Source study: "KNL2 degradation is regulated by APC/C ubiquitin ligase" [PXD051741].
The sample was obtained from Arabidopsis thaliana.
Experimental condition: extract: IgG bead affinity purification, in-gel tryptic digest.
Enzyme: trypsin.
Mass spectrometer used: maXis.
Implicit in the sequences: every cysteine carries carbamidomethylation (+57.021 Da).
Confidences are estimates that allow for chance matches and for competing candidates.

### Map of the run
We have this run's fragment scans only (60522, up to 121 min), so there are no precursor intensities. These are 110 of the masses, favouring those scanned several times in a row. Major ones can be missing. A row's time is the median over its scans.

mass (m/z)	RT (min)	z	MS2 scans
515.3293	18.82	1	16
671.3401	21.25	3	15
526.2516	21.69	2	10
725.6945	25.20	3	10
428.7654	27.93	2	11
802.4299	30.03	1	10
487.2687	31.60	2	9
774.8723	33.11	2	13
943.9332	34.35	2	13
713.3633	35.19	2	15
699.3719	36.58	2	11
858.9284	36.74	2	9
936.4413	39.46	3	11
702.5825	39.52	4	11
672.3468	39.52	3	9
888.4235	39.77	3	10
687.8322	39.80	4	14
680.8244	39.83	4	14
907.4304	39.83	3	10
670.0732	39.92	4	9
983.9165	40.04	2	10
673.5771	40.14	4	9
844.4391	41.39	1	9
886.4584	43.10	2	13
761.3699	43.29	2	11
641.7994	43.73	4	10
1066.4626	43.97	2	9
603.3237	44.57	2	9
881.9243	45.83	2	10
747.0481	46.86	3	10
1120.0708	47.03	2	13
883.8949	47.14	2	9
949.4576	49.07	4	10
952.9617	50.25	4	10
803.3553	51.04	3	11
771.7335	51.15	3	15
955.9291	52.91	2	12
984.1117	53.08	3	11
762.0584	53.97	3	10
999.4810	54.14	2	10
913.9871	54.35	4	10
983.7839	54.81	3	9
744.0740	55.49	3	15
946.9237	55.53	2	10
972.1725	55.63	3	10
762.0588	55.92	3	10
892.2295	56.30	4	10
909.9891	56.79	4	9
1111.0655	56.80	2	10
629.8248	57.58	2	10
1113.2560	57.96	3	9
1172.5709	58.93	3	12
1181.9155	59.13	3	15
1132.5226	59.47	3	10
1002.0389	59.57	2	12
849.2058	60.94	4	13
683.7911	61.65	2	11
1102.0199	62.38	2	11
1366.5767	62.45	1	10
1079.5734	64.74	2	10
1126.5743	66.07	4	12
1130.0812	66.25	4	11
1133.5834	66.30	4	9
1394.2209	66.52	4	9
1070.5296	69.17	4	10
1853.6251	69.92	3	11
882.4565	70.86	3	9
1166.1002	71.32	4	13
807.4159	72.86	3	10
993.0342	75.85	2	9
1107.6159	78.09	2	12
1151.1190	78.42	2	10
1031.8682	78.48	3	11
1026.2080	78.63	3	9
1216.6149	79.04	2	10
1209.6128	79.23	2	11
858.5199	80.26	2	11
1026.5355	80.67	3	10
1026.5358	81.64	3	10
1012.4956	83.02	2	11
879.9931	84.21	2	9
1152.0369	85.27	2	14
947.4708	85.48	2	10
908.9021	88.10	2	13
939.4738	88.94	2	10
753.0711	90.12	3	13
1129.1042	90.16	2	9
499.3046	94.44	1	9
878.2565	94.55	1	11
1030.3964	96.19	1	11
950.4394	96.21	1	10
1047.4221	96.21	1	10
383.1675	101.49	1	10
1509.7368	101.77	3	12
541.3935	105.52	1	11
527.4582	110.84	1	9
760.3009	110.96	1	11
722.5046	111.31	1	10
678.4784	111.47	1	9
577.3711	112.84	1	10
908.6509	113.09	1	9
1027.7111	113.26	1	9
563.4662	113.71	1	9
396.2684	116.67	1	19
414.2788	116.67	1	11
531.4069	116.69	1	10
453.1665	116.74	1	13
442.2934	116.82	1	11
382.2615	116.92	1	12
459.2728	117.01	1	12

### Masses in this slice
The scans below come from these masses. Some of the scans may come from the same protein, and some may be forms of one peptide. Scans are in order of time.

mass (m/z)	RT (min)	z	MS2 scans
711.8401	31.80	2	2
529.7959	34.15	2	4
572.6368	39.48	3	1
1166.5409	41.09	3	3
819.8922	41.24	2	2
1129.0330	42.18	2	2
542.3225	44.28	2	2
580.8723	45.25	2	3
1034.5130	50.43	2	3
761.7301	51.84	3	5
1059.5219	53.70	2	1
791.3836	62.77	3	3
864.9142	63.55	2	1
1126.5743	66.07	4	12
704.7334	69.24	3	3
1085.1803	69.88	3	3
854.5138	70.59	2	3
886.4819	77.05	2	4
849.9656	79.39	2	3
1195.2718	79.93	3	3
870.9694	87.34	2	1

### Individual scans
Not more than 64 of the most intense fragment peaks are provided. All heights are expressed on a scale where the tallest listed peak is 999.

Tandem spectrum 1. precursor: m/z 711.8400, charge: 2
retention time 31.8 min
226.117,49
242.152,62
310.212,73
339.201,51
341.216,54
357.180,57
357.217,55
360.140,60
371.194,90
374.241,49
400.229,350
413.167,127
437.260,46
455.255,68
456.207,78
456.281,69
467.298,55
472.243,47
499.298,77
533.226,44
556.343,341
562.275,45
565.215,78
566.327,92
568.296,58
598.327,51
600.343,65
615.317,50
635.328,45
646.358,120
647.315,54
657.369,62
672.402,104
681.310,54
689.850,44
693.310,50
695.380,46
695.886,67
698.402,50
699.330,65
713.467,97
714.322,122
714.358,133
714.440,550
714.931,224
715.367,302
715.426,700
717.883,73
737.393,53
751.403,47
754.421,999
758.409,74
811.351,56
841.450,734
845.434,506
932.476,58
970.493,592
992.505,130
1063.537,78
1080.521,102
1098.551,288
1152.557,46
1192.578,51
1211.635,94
Match: ETEAFPNSTEGLK
Match confidence: fairly confident, 90%
Could also be: n/a
From: MICOS complex subunit MIC60, mitochondrial (MIC60, Q9ASV5)
Peak annotations: y8 845.434 | y9 992.505 | y10 1063.537 | y11 1192.578 | y12^2 647.315 | b3 360.140 | b4-H2O 413.167

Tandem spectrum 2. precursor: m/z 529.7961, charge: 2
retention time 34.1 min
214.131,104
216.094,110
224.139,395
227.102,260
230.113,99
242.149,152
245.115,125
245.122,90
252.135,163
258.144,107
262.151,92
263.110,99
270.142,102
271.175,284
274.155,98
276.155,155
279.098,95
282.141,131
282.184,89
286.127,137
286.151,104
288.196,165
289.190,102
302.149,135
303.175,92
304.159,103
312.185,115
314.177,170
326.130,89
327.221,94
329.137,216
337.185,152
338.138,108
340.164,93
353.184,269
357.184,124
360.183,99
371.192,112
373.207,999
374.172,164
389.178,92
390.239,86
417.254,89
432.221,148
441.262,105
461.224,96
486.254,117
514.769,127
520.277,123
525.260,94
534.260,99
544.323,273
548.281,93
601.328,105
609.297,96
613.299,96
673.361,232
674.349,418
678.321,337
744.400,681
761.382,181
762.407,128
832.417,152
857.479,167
Match: LIASPGFPEK
Match confidence: confident, 99%
Could also be: n/a
From: AP-1 complex subunit gamma-1 (GAMMA-ADR, Q84K16) (or a close relative)
Peak annotations: y2 276.155 | y3 373.207 | y4 520.277 | y6 674.349 | y7 761.382 | y8 832.417 | y2-H2O 258.144 | int. PGF 302.149 | int. FPE 374.172 | int. SPGF 389.178

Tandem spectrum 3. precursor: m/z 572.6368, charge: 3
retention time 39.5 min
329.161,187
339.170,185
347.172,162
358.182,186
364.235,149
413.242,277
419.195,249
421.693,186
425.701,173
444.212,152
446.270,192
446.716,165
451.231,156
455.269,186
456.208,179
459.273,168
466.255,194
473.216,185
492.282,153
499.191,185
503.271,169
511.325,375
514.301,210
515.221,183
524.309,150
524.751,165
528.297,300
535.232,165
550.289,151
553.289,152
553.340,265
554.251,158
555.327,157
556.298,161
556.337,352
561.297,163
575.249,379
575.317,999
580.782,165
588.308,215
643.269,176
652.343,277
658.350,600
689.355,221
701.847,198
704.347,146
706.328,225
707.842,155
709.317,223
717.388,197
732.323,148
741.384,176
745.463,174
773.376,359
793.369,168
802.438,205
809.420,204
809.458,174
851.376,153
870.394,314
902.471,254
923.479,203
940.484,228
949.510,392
Match: VTILECVKDPDASIR
Match confidence: fairly confident, 90%
Could also be: n/a
From: AP-1 complex subunit gamma-1 (GAMMA-ADR, Q84K16)
Peak annotations: y4 446.270 | y5 561.297 | y6 658.350 | y7 773.376 | y10^2 580.782 | y12^2 701.847 | b5 556.337

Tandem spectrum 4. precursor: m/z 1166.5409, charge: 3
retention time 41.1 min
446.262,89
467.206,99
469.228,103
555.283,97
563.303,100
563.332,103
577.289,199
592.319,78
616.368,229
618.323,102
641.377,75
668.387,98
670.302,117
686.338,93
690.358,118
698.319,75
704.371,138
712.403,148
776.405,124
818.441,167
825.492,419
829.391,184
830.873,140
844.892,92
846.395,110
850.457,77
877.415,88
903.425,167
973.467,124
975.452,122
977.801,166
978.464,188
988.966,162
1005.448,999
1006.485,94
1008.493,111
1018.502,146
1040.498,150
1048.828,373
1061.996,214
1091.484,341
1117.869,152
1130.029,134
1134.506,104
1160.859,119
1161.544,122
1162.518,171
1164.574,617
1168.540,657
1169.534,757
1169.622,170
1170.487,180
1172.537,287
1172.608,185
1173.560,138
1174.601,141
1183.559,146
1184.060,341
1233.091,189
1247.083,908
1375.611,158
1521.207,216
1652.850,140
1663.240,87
Match: VETQPQVTHSEASEGVQSDIELQPESDLSSDR
Match confidence: tentative, 60%
Could also be: n/a
From: MICOS complex subunit MIC60, mitochondrial (MIC60, Q9ASV5), if the peptide is right
Peak annotations: y5 577.289 | y9 1005.448 | y12 1375.611 | b5 555.283 | b20^2 1061.996 | b23^2 1247.083 | prec-NH3^3 1160.859

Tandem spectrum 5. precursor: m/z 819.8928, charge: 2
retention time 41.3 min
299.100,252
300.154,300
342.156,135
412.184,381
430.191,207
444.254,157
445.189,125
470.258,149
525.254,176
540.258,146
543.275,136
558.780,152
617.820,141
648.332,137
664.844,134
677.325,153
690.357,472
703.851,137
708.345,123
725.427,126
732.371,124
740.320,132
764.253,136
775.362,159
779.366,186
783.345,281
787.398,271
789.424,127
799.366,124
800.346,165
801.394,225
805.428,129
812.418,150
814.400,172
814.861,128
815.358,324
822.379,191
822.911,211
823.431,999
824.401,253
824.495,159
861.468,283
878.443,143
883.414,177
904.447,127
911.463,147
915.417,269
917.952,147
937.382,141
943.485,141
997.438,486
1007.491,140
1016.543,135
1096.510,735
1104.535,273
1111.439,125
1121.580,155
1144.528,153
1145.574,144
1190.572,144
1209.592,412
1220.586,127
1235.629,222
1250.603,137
Match: NDSIIVDVCQGQYK
Match confidence: fairly confident, 90%
Could also be: n/a
From: Ubiquitin carboxyl-terminal hydrolase 5 (UBP5, O22207) (or a close relative)
Peak annotations: y6 783.345 | y8 997.438 | y9 1096.510 | y10 1209.592 | b4 430.191 | b5 543.275 | b10 1144.528 | b3-H2O 299.100 | b4-H2O 412.184

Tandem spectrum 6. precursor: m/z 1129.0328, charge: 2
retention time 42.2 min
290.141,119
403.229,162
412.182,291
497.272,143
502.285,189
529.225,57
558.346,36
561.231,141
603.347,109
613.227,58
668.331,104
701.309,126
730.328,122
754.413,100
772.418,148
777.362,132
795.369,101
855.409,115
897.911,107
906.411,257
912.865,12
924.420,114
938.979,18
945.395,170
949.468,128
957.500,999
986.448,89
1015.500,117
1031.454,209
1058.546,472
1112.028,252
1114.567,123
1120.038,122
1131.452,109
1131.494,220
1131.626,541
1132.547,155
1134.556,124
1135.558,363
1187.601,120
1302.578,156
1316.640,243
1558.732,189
Match: FTYISSNQEETPQETVIDR
Match confidence: confident, 99%
Could also be: n/a
From: MICOS complex subunit MIC60, mitochondrial (MIC60, Q9ASV5)
Peak annotations: y2 290.141 | y3 403.229 | y5 603.347 | y8 957.500 | y9 1058.546 | y10 1187.601 | y11 1316.640 | y13 1558.732 | b3 412.182 | b7-H2O 795.369 | b8-NH3 924.420 | prec-H2O^2 1120.038

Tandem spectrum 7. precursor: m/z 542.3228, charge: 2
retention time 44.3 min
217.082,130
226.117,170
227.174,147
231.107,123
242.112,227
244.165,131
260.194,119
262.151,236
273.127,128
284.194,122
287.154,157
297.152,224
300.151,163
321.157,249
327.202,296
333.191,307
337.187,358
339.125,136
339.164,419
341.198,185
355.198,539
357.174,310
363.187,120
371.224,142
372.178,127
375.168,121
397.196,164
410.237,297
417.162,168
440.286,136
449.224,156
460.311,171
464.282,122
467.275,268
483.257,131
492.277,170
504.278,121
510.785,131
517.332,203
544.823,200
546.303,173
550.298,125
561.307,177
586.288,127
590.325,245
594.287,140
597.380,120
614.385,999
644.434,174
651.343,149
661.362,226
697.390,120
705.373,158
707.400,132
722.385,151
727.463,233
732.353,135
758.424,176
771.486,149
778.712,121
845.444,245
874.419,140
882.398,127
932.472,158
Match: EVQLPGSLLK
Match confidence: leaning, 70%
Could also be: EVQIPGSLLK, doubtful, 30%
From: MICOS complex subunit MIC60, mitochondrial (MIC60, Q9ASV5)
Peak annotations for the first candidate: y2 260.194 | y4 460.311 | y5 517.332 | y6 614.385 | y7 727.463 | b3 357.174 | b3-H2O 339.164 | int. PGS 242.112 | int. LPGS 355.198 | int. GSLL 371.224

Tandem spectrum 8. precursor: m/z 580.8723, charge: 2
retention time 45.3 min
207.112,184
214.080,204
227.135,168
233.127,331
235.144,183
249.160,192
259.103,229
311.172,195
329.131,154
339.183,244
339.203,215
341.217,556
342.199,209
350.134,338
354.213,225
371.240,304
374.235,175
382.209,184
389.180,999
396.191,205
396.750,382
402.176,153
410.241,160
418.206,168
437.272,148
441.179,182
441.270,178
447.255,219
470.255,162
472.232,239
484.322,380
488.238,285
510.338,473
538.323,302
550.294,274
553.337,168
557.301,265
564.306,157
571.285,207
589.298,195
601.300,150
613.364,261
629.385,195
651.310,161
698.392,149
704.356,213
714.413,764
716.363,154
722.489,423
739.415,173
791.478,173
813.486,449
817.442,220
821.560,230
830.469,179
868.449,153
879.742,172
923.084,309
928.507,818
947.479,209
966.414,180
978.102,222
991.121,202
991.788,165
Match: LPEVLVIHLK
Match confidence: fairly confident, 90%
Could also be: n/a
From: Ubiquitin carboxyl-terminal hydrolase 5 (UBP5, O22207)
Peak annotations: y4 510.338 | y6 722.489 | y7 821.560

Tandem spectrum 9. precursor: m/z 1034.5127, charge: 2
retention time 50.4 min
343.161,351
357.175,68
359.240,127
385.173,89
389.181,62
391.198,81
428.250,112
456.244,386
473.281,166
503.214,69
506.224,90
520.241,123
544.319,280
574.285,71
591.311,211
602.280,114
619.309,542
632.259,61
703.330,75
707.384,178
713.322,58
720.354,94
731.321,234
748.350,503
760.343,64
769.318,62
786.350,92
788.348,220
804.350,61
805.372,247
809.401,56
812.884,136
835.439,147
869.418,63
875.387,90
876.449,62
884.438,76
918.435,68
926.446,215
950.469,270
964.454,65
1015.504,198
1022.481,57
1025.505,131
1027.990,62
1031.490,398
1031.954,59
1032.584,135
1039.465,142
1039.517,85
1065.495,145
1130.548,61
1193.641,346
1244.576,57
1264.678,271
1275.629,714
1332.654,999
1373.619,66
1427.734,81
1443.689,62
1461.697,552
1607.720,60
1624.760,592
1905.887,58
Match: EATNGPAYAPIVAYESSSLK
Match confidence: tentative, 60%
Could also be: n/a
From: AP-1 complex subunit gamma-1 (GAMMA-ADR, Q84K16), if the peptide is right
Peak annotations: y8 884.438 | y11 1193.641 | y12 1264.678 | y13 1427.734 | b8 804.350 | b9 875.387 | prec-H2O^2 1025.505

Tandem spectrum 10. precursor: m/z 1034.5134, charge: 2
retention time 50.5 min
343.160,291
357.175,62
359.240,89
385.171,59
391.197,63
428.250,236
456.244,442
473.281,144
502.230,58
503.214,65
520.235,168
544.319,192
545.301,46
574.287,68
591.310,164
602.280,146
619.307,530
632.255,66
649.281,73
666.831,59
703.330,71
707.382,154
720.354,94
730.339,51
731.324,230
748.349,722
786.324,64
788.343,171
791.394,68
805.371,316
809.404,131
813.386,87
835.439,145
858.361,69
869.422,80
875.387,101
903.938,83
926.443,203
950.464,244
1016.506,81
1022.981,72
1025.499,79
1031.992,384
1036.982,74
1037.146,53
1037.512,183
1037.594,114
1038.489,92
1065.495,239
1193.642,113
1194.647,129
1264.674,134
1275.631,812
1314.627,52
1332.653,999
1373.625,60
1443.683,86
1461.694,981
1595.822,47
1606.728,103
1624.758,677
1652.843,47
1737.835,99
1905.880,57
Match: EATNGPAYAPIVAYESSSLK
Match confidence: fairly confident, 90%
Could also be: n/a
From: AP-1 complex subunit gamma-1 (GAMMA-ADR, Q84K16)
Peak annotations: y7 813.386 | y11 1193.642 | y12 1264.674 | y15 1595.822 | y16 1652.843 | b9 875.387 | b9-NH3 858.361 | prec-H2O^2 1025.499 | y11 13C 1194.647

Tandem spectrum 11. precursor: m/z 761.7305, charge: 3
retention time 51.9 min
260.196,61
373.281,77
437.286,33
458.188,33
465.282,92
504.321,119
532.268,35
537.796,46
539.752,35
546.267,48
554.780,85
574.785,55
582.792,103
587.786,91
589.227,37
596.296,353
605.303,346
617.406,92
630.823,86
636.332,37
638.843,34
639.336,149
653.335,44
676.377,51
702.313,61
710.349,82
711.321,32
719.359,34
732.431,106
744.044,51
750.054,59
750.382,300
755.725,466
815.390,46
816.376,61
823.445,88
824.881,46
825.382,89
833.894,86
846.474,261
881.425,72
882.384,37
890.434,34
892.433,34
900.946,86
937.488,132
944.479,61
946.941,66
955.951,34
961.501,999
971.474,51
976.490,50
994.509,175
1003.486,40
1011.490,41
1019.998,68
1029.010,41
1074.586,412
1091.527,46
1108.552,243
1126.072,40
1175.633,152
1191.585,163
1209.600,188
Match: IITHPNFNGNTLDNDIMLIK
Match confidence: confident, 99%
Could also be: n/a
From: Trypsin (P00761, Sus scrofa), a common contaminant
Peak annotations: y2 260.196 | y3 373.281 | y4 504.321 | y5 617.406 | y6 732.431 | y7 846.474 | y8 961.501 | y9 1074.586 | y9^2 537.796 | y10 1175.633 | y18^2 1029.010 | b4 465.282 | b6 676.377 | b7 823.445 | b8 937.488 | b9 994.509 | b10 1108.552 | b10^2 554.780 | b11 1209.600 | b11^2 605.303 | b13^2 719.359 | b15^2 833.894 | b16^2 890.434 | b17^2 955.951 | y8-NH3 944.479 | y11-H2O^2 636.332 | y16-H2O^2 900.946 | y18-H2O^2 1019.998 | b9-H2O 976.490 | b10-NH3 1091.527 | b10-NH3^2 546.267 | b11-H2O 1191.585 | b11-H2O^2 596.296 | b12-NH3^2 653.335 | b13-H2O^2 710.349 | b15-H2O^2 824.881 | b15-NH3^2 825.382 | b16-H2O^2 881.425 | b18-H2O^2 1003.486 | a4 437.286 | prec-H2O^3 755.725 | int. LDND 458.188

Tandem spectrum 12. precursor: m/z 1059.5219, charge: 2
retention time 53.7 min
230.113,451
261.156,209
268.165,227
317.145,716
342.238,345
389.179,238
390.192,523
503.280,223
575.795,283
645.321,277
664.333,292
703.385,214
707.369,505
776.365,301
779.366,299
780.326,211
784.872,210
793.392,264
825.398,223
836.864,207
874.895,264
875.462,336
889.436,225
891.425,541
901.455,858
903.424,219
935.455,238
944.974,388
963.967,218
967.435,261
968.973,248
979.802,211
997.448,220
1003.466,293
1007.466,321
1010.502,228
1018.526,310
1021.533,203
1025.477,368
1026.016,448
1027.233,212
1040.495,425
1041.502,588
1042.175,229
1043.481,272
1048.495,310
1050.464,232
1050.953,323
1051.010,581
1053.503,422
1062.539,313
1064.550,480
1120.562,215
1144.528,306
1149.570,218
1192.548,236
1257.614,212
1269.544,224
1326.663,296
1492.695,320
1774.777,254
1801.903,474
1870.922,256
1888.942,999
Match: TPGNLQTTNVQATFTNLSPN
Match confidence: tentative, 60%
Could also be: n/a
From: AP-1 complex subunit gamma-1 (GAMMA-ADR, Q84K16), if the peptide is right
Peak annotations: y2 230.113 | y3 317.145 | y6 645.321 | b13 1326.663 | b17 1801.903 | b18 1888.942 | b18-H2O 1870.922 | prec-NH3^2 1051.010

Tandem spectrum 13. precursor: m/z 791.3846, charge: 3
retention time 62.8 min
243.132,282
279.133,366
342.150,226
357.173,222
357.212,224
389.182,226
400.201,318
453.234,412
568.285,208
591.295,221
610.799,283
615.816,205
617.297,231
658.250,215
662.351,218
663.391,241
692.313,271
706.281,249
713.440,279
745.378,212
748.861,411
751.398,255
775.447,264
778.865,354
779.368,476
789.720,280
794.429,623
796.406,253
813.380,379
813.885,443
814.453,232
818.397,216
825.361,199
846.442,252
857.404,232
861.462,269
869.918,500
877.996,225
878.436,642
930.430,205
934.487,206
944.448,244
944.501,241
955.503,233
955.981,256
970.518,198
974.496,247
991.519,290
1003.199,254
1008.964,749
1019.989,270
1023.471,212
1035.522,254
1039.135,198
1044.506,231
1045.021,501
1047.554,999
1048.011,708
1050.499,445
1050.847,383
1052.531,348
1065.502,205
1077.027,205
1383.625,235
Match: ELIDYLEISDEDFKEDLSAK
Match confidence: fairly confident, 90%
Could also be: n/a
From: AP-1 complex subunit gamma-1 (GAMMA-ADR, Q84K16)
Peak annotations: y9 1052.531 | y10^2 591.295 | y12 1383.625 | y12^2 692.313 | y13^2 748.861 | y14^2 813.380 | y15^2 869.918 | y17^2 1008.964 | y18^2 1065.502 | b2 243.132 | b4-H2O 453.234 | y14^2 13C 813.885

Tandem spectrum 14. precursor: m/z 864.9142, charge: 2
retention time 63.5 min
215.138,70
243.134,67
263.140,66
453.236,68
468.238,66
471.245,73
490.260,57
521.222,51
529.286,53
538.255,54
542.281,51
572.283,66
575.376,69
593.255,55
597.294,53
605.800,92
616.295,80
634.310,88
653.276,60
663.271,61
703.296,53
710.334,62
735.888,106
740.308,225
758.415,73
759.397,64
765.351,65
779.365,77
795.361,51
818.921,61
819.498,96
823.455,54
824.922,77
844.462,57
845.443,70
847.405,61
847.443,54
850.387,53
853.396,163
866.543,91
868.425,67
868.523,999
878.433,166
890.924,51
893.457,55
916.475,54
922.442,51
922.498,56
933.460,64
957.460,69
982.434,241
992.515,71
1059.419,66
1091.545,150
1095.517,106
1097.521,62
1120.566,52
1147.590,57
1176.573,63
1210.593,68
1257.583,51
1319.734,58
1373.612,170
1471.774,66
Match: ELIDYLEISDEDFK
Match confidence: confident, 99%
Could also be: n/a
From: AP-1 complex subunit gamma-1 (GAMMA-ADR, Q84K16)
Peak annotations: y4 538.255 | y5 653.276 | y6 740.308 | y7 853.396 | y8 982.434 | y9 1095.517 | y11 1373.612 | b2 243.134 | b4 471.245 | b5 634.310 | y4-NH3 521.222 | b4-H2O 453.236 | b5-H2O 616.295 | a2 215.138

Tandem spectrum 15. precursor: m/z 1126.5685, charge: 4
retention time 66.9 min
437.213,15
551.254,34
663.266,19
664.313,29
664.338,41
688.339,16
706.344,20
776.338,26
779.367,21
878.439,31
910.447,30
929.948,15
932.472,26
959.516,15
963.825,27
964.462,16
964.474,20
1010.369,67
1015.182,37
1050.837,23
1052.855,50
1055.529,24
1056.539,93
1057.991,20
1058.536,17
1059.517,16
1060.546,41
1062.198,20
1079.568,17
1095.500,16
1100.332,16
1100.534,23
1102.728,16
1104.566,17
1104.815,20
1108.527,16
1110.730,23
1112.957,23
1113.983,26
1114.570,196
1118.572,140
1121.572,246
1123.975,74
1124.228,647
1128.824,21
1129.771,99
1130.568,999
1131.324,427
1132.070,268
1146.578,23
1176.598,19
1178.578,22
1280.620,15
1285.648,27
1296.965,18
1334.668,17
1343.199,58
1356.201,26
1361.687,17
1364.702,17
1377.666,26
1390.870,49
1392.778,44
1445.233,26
Match: LGEHNIDVLEGNEQFINAAKIITHPNFNGNTLDNDIMLIK[Formyl]
Match confidence: doubtful, 20%
Could also be: LGEHNIDVLEGNEQFINAAK[Formyl]IITHPNFNGNTLDNDIMLIK, doubtful, 10%
From: Trypsin (P00761, Sus scrofa), a common contaminant, if the peptide is right
Peak annotations for the first candidate: b4 437.213 | b5 551.254 | b6 664.338 | b7 779.367 | b8 878.439

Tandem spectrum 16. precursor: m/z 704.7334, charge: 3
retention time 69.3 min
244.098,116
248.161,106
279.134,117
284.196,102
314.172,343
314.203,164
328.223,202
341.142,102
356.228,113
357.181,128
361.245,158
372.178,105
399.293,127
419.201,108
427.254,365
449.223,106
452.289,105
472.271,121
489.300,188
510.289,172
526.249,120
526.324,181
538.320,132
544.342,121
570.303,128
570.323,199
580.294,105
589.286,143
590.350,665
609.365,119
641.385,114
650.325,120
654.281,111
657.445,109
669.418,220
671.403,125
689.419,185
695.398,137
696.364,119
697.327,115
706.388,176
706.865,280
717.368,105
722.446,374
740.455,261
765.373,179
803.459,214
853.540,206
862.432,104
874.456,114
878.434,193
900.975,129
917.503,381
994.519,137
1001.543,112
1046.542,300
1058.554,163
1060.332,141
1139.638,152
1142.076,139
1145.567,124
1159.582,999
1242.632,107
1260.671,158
Match: ALELVTLLVNENNVTQLTK
Match confidence: confident, 99%
Could also be: n/a
From: AP-1 complex subunit gamma-1 (GAMMA-ADR, Q84K16)
Peak annotations: y2 248.161 | y3 361.245 | y4 489.300 | y5 590.350 | y6 689.419 | y7 803.459 | y8 917.503 | y9 1046.542 | b3 314.172 | b4 427.254 | b5 526.324 | b7 740.455 | b8 853.540 | y4-NH3 472.271 | y6-H2O 671.403 | y11-NH3 1242.632 | b6-H2O 609.365 | b7-H2O 722.446 | int. TLL 328.223

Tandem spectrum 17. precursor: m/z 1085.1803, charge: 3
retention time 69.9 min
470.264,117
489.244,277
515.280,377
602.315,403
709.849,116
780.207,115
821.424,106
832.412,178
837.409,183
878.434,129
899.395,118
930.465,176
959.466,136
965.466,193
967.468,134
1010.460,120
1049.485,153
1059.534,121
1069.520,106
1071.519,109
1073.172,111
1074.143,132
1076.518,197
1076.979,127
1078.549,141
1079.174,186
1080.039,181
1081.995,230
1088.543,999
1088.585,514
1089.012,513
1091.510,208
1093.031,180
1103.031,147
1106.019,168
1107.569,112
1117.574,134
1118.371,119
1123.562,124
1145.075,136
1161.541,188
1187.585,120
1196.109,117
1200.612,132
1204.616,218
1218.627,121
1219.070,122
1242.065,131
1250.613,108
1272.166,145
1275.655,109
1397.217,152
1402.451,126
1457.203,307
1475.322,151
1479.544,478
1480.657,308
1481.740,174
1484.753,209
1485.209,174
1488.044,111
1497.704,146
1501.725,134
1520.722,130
Match: IDNSDLIYDSSLEDPSNTSEIIETLQEGR
Match confidence: fairly confident, 90%
Could also be: n/a
From: Ubiquitin carboxyl-terminal hydrolase 5 (UBP5, O22207)
Peak annotations: y4 489.244 | y5 602.315 | y7 832.412 | y15^2 837.409 | y17^2 959.466 | y19^2 1059.534 | y20^2 1103.031 | y22^2 1242.065 | b9 1049.485 | prec-H2O^3 1079.174

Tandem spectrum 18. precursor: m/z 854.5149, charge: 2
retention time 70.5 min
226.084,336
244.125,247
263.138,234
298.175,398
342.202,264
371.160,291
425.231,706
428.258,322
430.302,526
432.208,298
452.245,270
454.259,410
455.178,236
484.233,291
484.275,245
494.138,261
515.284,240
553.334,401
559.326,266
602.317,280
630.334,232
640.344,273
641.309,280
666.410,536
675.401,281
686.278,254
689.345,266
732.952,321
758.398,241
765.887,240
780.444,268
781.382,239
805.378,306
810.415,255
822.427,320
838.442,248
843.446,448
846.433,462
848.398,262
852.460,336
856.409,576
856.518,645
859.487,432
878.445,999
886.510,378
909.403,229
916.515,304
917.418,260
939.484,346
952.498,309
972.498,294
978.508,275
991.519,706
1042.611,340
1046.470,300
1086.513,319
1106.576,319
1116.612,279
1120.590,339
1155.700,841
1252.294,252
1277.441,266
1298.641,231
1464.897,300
Match: KDPIVLGVDVIEGILK
Match confidence: fairly confident, 90%
Could also be: n/a
From: Eukaryotic translation initiation factor 5B (EIF5B1, F4I420)
Peak annotations: y4 430.302 | y8 886.510 | y10 1042.611 | y11 1155.700 | y14 1464.897 | y14^2 732.952 | b2 244.125 | b4 454.259 | b5 553.334 | b6 666.410

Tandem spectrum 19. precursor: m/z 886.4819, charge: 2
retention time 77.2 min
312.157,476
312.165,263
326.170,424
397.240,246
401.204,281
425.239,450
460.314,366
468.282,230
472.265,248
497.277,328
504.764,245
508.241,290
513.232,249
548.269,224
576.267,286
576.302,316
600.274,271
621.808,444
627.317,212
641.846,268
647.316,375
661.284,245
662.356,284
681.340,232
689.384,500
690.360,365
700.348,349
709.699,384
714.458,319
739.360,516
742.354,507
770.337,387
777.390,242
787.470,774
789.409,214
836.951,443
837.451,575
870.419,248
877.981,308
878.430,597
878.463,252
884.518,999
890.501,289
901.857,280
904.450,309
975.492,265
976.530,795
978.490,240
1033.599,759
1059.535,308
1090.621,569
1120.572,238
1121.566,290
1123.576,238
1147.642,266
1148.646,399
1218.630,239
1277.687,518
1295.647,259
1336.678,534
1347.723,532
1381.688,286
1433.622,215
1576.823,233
Match: VPDLAENFVNAAASLLK
Match confidence: fairly confident, 90%
Could also be: n/a
From: AP-1 complex subunit gamma-1 (GAMMA-ADR, Q84K16)
Peak annotations: y4 460.314 | y8 787.470 | y10 1033.599 | y11 1147.642 | y13 1347.723 | y16^2 836.951 | b3 312.157 | b4 425.239 | b7 739.360 | b13-NH3 1295.647 | b14-H2O 1381.688 | prec-NH3^2 877.981 | int. PDL 326.170 | y16^2 13C 837.451

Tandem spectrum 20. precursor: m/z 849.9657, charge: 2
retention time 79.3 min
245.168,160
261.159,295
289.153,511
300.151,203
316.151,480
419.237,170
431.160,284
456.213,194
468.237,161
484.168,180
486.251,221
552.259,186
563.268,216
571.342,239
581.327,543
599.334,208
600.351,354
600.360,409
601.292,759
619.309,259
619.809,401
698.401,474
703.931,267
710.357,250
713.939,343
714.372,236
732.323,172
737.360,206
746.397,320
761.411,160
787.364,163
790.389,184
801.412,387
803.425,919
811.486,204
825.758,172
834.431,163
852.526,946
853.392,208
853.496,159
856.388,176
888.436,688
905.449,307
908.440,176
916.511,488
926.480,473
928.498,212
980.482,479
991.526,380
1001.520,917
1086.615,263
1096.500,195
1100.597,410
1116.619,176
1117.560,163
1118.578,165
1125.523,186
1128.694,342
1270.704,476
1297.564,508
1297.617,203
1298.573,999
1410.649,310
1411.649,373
Match: DSILGLVLSSLPEEAR
Match confidence: confident, 99%
Could also be: n/a
From: MICOS complex subunit MIC60, mitochondrial (MIC60, Q9ASV5)
Peak annotations: y5 601.292 | y6 714.372 | y7 801.412 | y8 888.436 | y9 1001.520 | y10 1100.597 | y12 1270.704 | b3 316.151 | b5 486.251 | b6 599.334 | b7 698.401 | b8 811.486 | b5-H2O 468.237 | b6-H2O 581.327 | a6 571.342

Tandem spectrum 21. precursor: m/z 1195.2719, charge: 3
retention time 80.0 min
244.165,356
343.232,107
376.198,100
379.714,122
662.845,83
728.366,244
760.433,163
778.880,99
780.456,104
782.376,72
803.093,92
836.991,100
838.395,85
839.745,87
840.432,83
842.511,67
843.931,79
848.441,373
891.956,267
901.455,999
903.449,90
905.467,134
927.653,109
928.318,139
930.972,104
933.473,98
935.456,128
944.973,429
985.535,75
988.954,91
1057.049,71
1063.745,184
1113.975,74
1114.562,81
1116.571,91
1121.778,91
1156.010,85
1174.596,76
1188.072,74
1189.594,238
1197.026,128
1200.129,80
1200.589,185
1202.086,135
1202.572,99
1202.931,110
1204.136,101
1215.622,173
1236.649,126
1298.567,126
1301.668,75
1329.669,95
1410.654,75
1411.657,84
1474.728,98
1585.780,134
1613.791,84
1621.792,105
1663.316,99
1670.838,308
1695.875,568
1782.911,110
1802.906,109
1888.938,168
Match: TPGNLQTTNVQATFTNLSPNTFTDFIFQAAVPK
Match confidence: doubtful, 30%
Could also be: TPGNLQTTNVQATFTNLSPNTFTDFLFQAAVPK, doubtful, 30%
From: AP-1 complex subunit gamma-1 (GAMMA-ADR, Q84K16), if the peptide is right
Peak annotations for the first candidate: y2 244.165 | y3 343.232 | y7 760.433 | y11 1236.649 | y15 1695.875 | y15^2 848.441 | y16 1782.911 | y16^2 891.956 | y22^2 1215.622 | b18 1888.938 | prec-NH3^3 1189.594

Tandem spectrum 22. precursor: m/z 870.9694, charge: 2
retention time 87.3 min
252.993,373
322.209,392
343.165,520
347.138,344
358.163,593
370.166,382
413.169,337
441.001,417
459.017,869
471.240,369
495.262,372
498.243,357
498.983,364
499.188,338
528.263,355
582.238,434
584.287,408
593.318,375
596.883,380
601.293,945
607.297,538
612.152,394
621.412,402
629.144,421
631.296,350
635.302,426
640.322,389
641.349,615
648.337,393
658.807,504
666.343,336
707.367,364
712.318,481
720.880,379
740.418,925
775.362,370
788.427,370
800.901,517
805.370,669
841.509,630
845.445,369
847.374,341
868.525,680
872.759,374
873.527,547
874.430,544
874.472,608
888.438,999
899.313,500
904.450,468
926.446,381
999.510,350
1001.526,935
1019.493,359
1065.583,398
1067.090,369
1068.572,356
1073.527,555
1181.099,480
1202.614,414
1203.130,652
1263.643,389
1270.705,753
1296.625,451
Match: [Acetyl]-DSILGLVLSSLPEEAR
Match confidence: tentative, 40%
Could also be: n/a
From: MICOS complex subunit MIC60, mitochondrial (MIC60, Q9ASV5), if the peptide is right
Peak annotations: y5 601.293 | y8 888.438 | y9 1001.526 | y12 1270.705 | b3 358.163 | b4 471.240 | b5 528.263 | b6 641.349 | b7 740.418

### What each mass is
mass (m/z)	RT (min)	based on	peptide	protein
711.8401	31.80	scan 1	ETEAFPNSTEGLK	MIC60
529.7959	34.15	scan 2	LIASPGFPEK	GAMMA-ADR (or a close relative)
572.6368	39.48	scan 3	VTILECVKDPDASIR	GAMMA-ADR
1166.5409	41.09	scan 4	VETQPQVTHSEASEGVQSDIELQPESDLSSDR (uncertain)	MIC60, if the peptide is right
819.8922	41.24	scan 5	NDSIIVDVCQGQYK	UBP5 (or a close relative)
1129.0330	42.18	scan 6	FTYISSNQEETPQETVIDR	MIC60
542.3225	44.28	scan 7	EVQLPGSLLK (I or L uncertain)	MIC60
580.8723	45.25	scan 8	LPEVLVIHLK	UBP5
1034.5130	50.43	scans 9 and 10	EATNGPAYAPIVAYESSSLK	GAMMA-ADR
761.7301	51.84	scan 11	IITHPNFNGNTLDNDIMLIK	Trypsin (P00761) of Sus scrofa, a contaminant
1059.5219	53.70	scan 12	TPGNLQTTNVQATFTNLSPN (uncertain)	GAMMA-ADR, if the peptide is right
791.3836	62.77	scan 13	ELIDYLEISDEDFKEDLSAK	GAMMA-ADR
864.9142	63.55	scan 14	ELIDYLEISDEDFK	GAMMA-ADR
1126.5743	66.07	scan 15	LGEHNIDVLEGNEQFINAAKIITHPNFNGNTLDNDIMLIK[Formyl] (only a guess)	Trypsin (P00761) of Sus scrofa, a contaminant, if the peptide is right
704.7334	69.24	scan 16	ALELVTLLVNENNVTQLTK	GAMMA-ADR
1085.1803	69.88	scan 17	IDNSDLIYDSSLEDPSNTSEIIETLQEGR	UBP5
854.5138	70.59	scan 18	KDPIVLGVDVIEGILK	EIF5B1
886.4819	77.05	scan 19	VPDLAENFVNAAASLLK	GAMMA-ADR
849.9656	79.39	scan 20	DSILGLVLSSLPEEAR	MIC60
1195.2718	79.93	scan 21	TPGNLQTTNVQATFTNLSPNTFTDFIFQAAVPK (only a guess)	GAMMA-ADR, if the peptide is right
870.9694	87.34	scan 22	[Acetyl]-DSILGLVLSSLPEEAR (only a guess)	MIC60, if the peptide is right

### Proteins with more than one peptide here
- Scans 1, 6, 7 and 20: 4 peptides of MICOS complex subunit MIC60, mitochondrial (MIC60, Q9ASV5). These scans cover residues 173-191, 270-279, 303-315 and 511-526 of its 650 residues. Scans 4 and 22 may belong here too.
- Scans 2, 3, 10, 13, 14, 16 and 19: 7 peptides of AP-1 complex subunit gamma-1 (GAMMA-ADR, Q84K16). These scans cover residues 76-85, 171-187, 352-366, 369-407 and 751-770 of its 876 residues. 1 of the peptides could also come from a close relative. Scans 9, 12 and 21 may belong here too.
- Scans 5, 8 and 17: 3 peptides of Ubiquitin carboxyl-terminal hydrolase 5 (UBP5, O22207). These scans cover residues 88-116, 457-470 and 809-818 of its 924 residues. 1 of the peptides could also come from a close relative.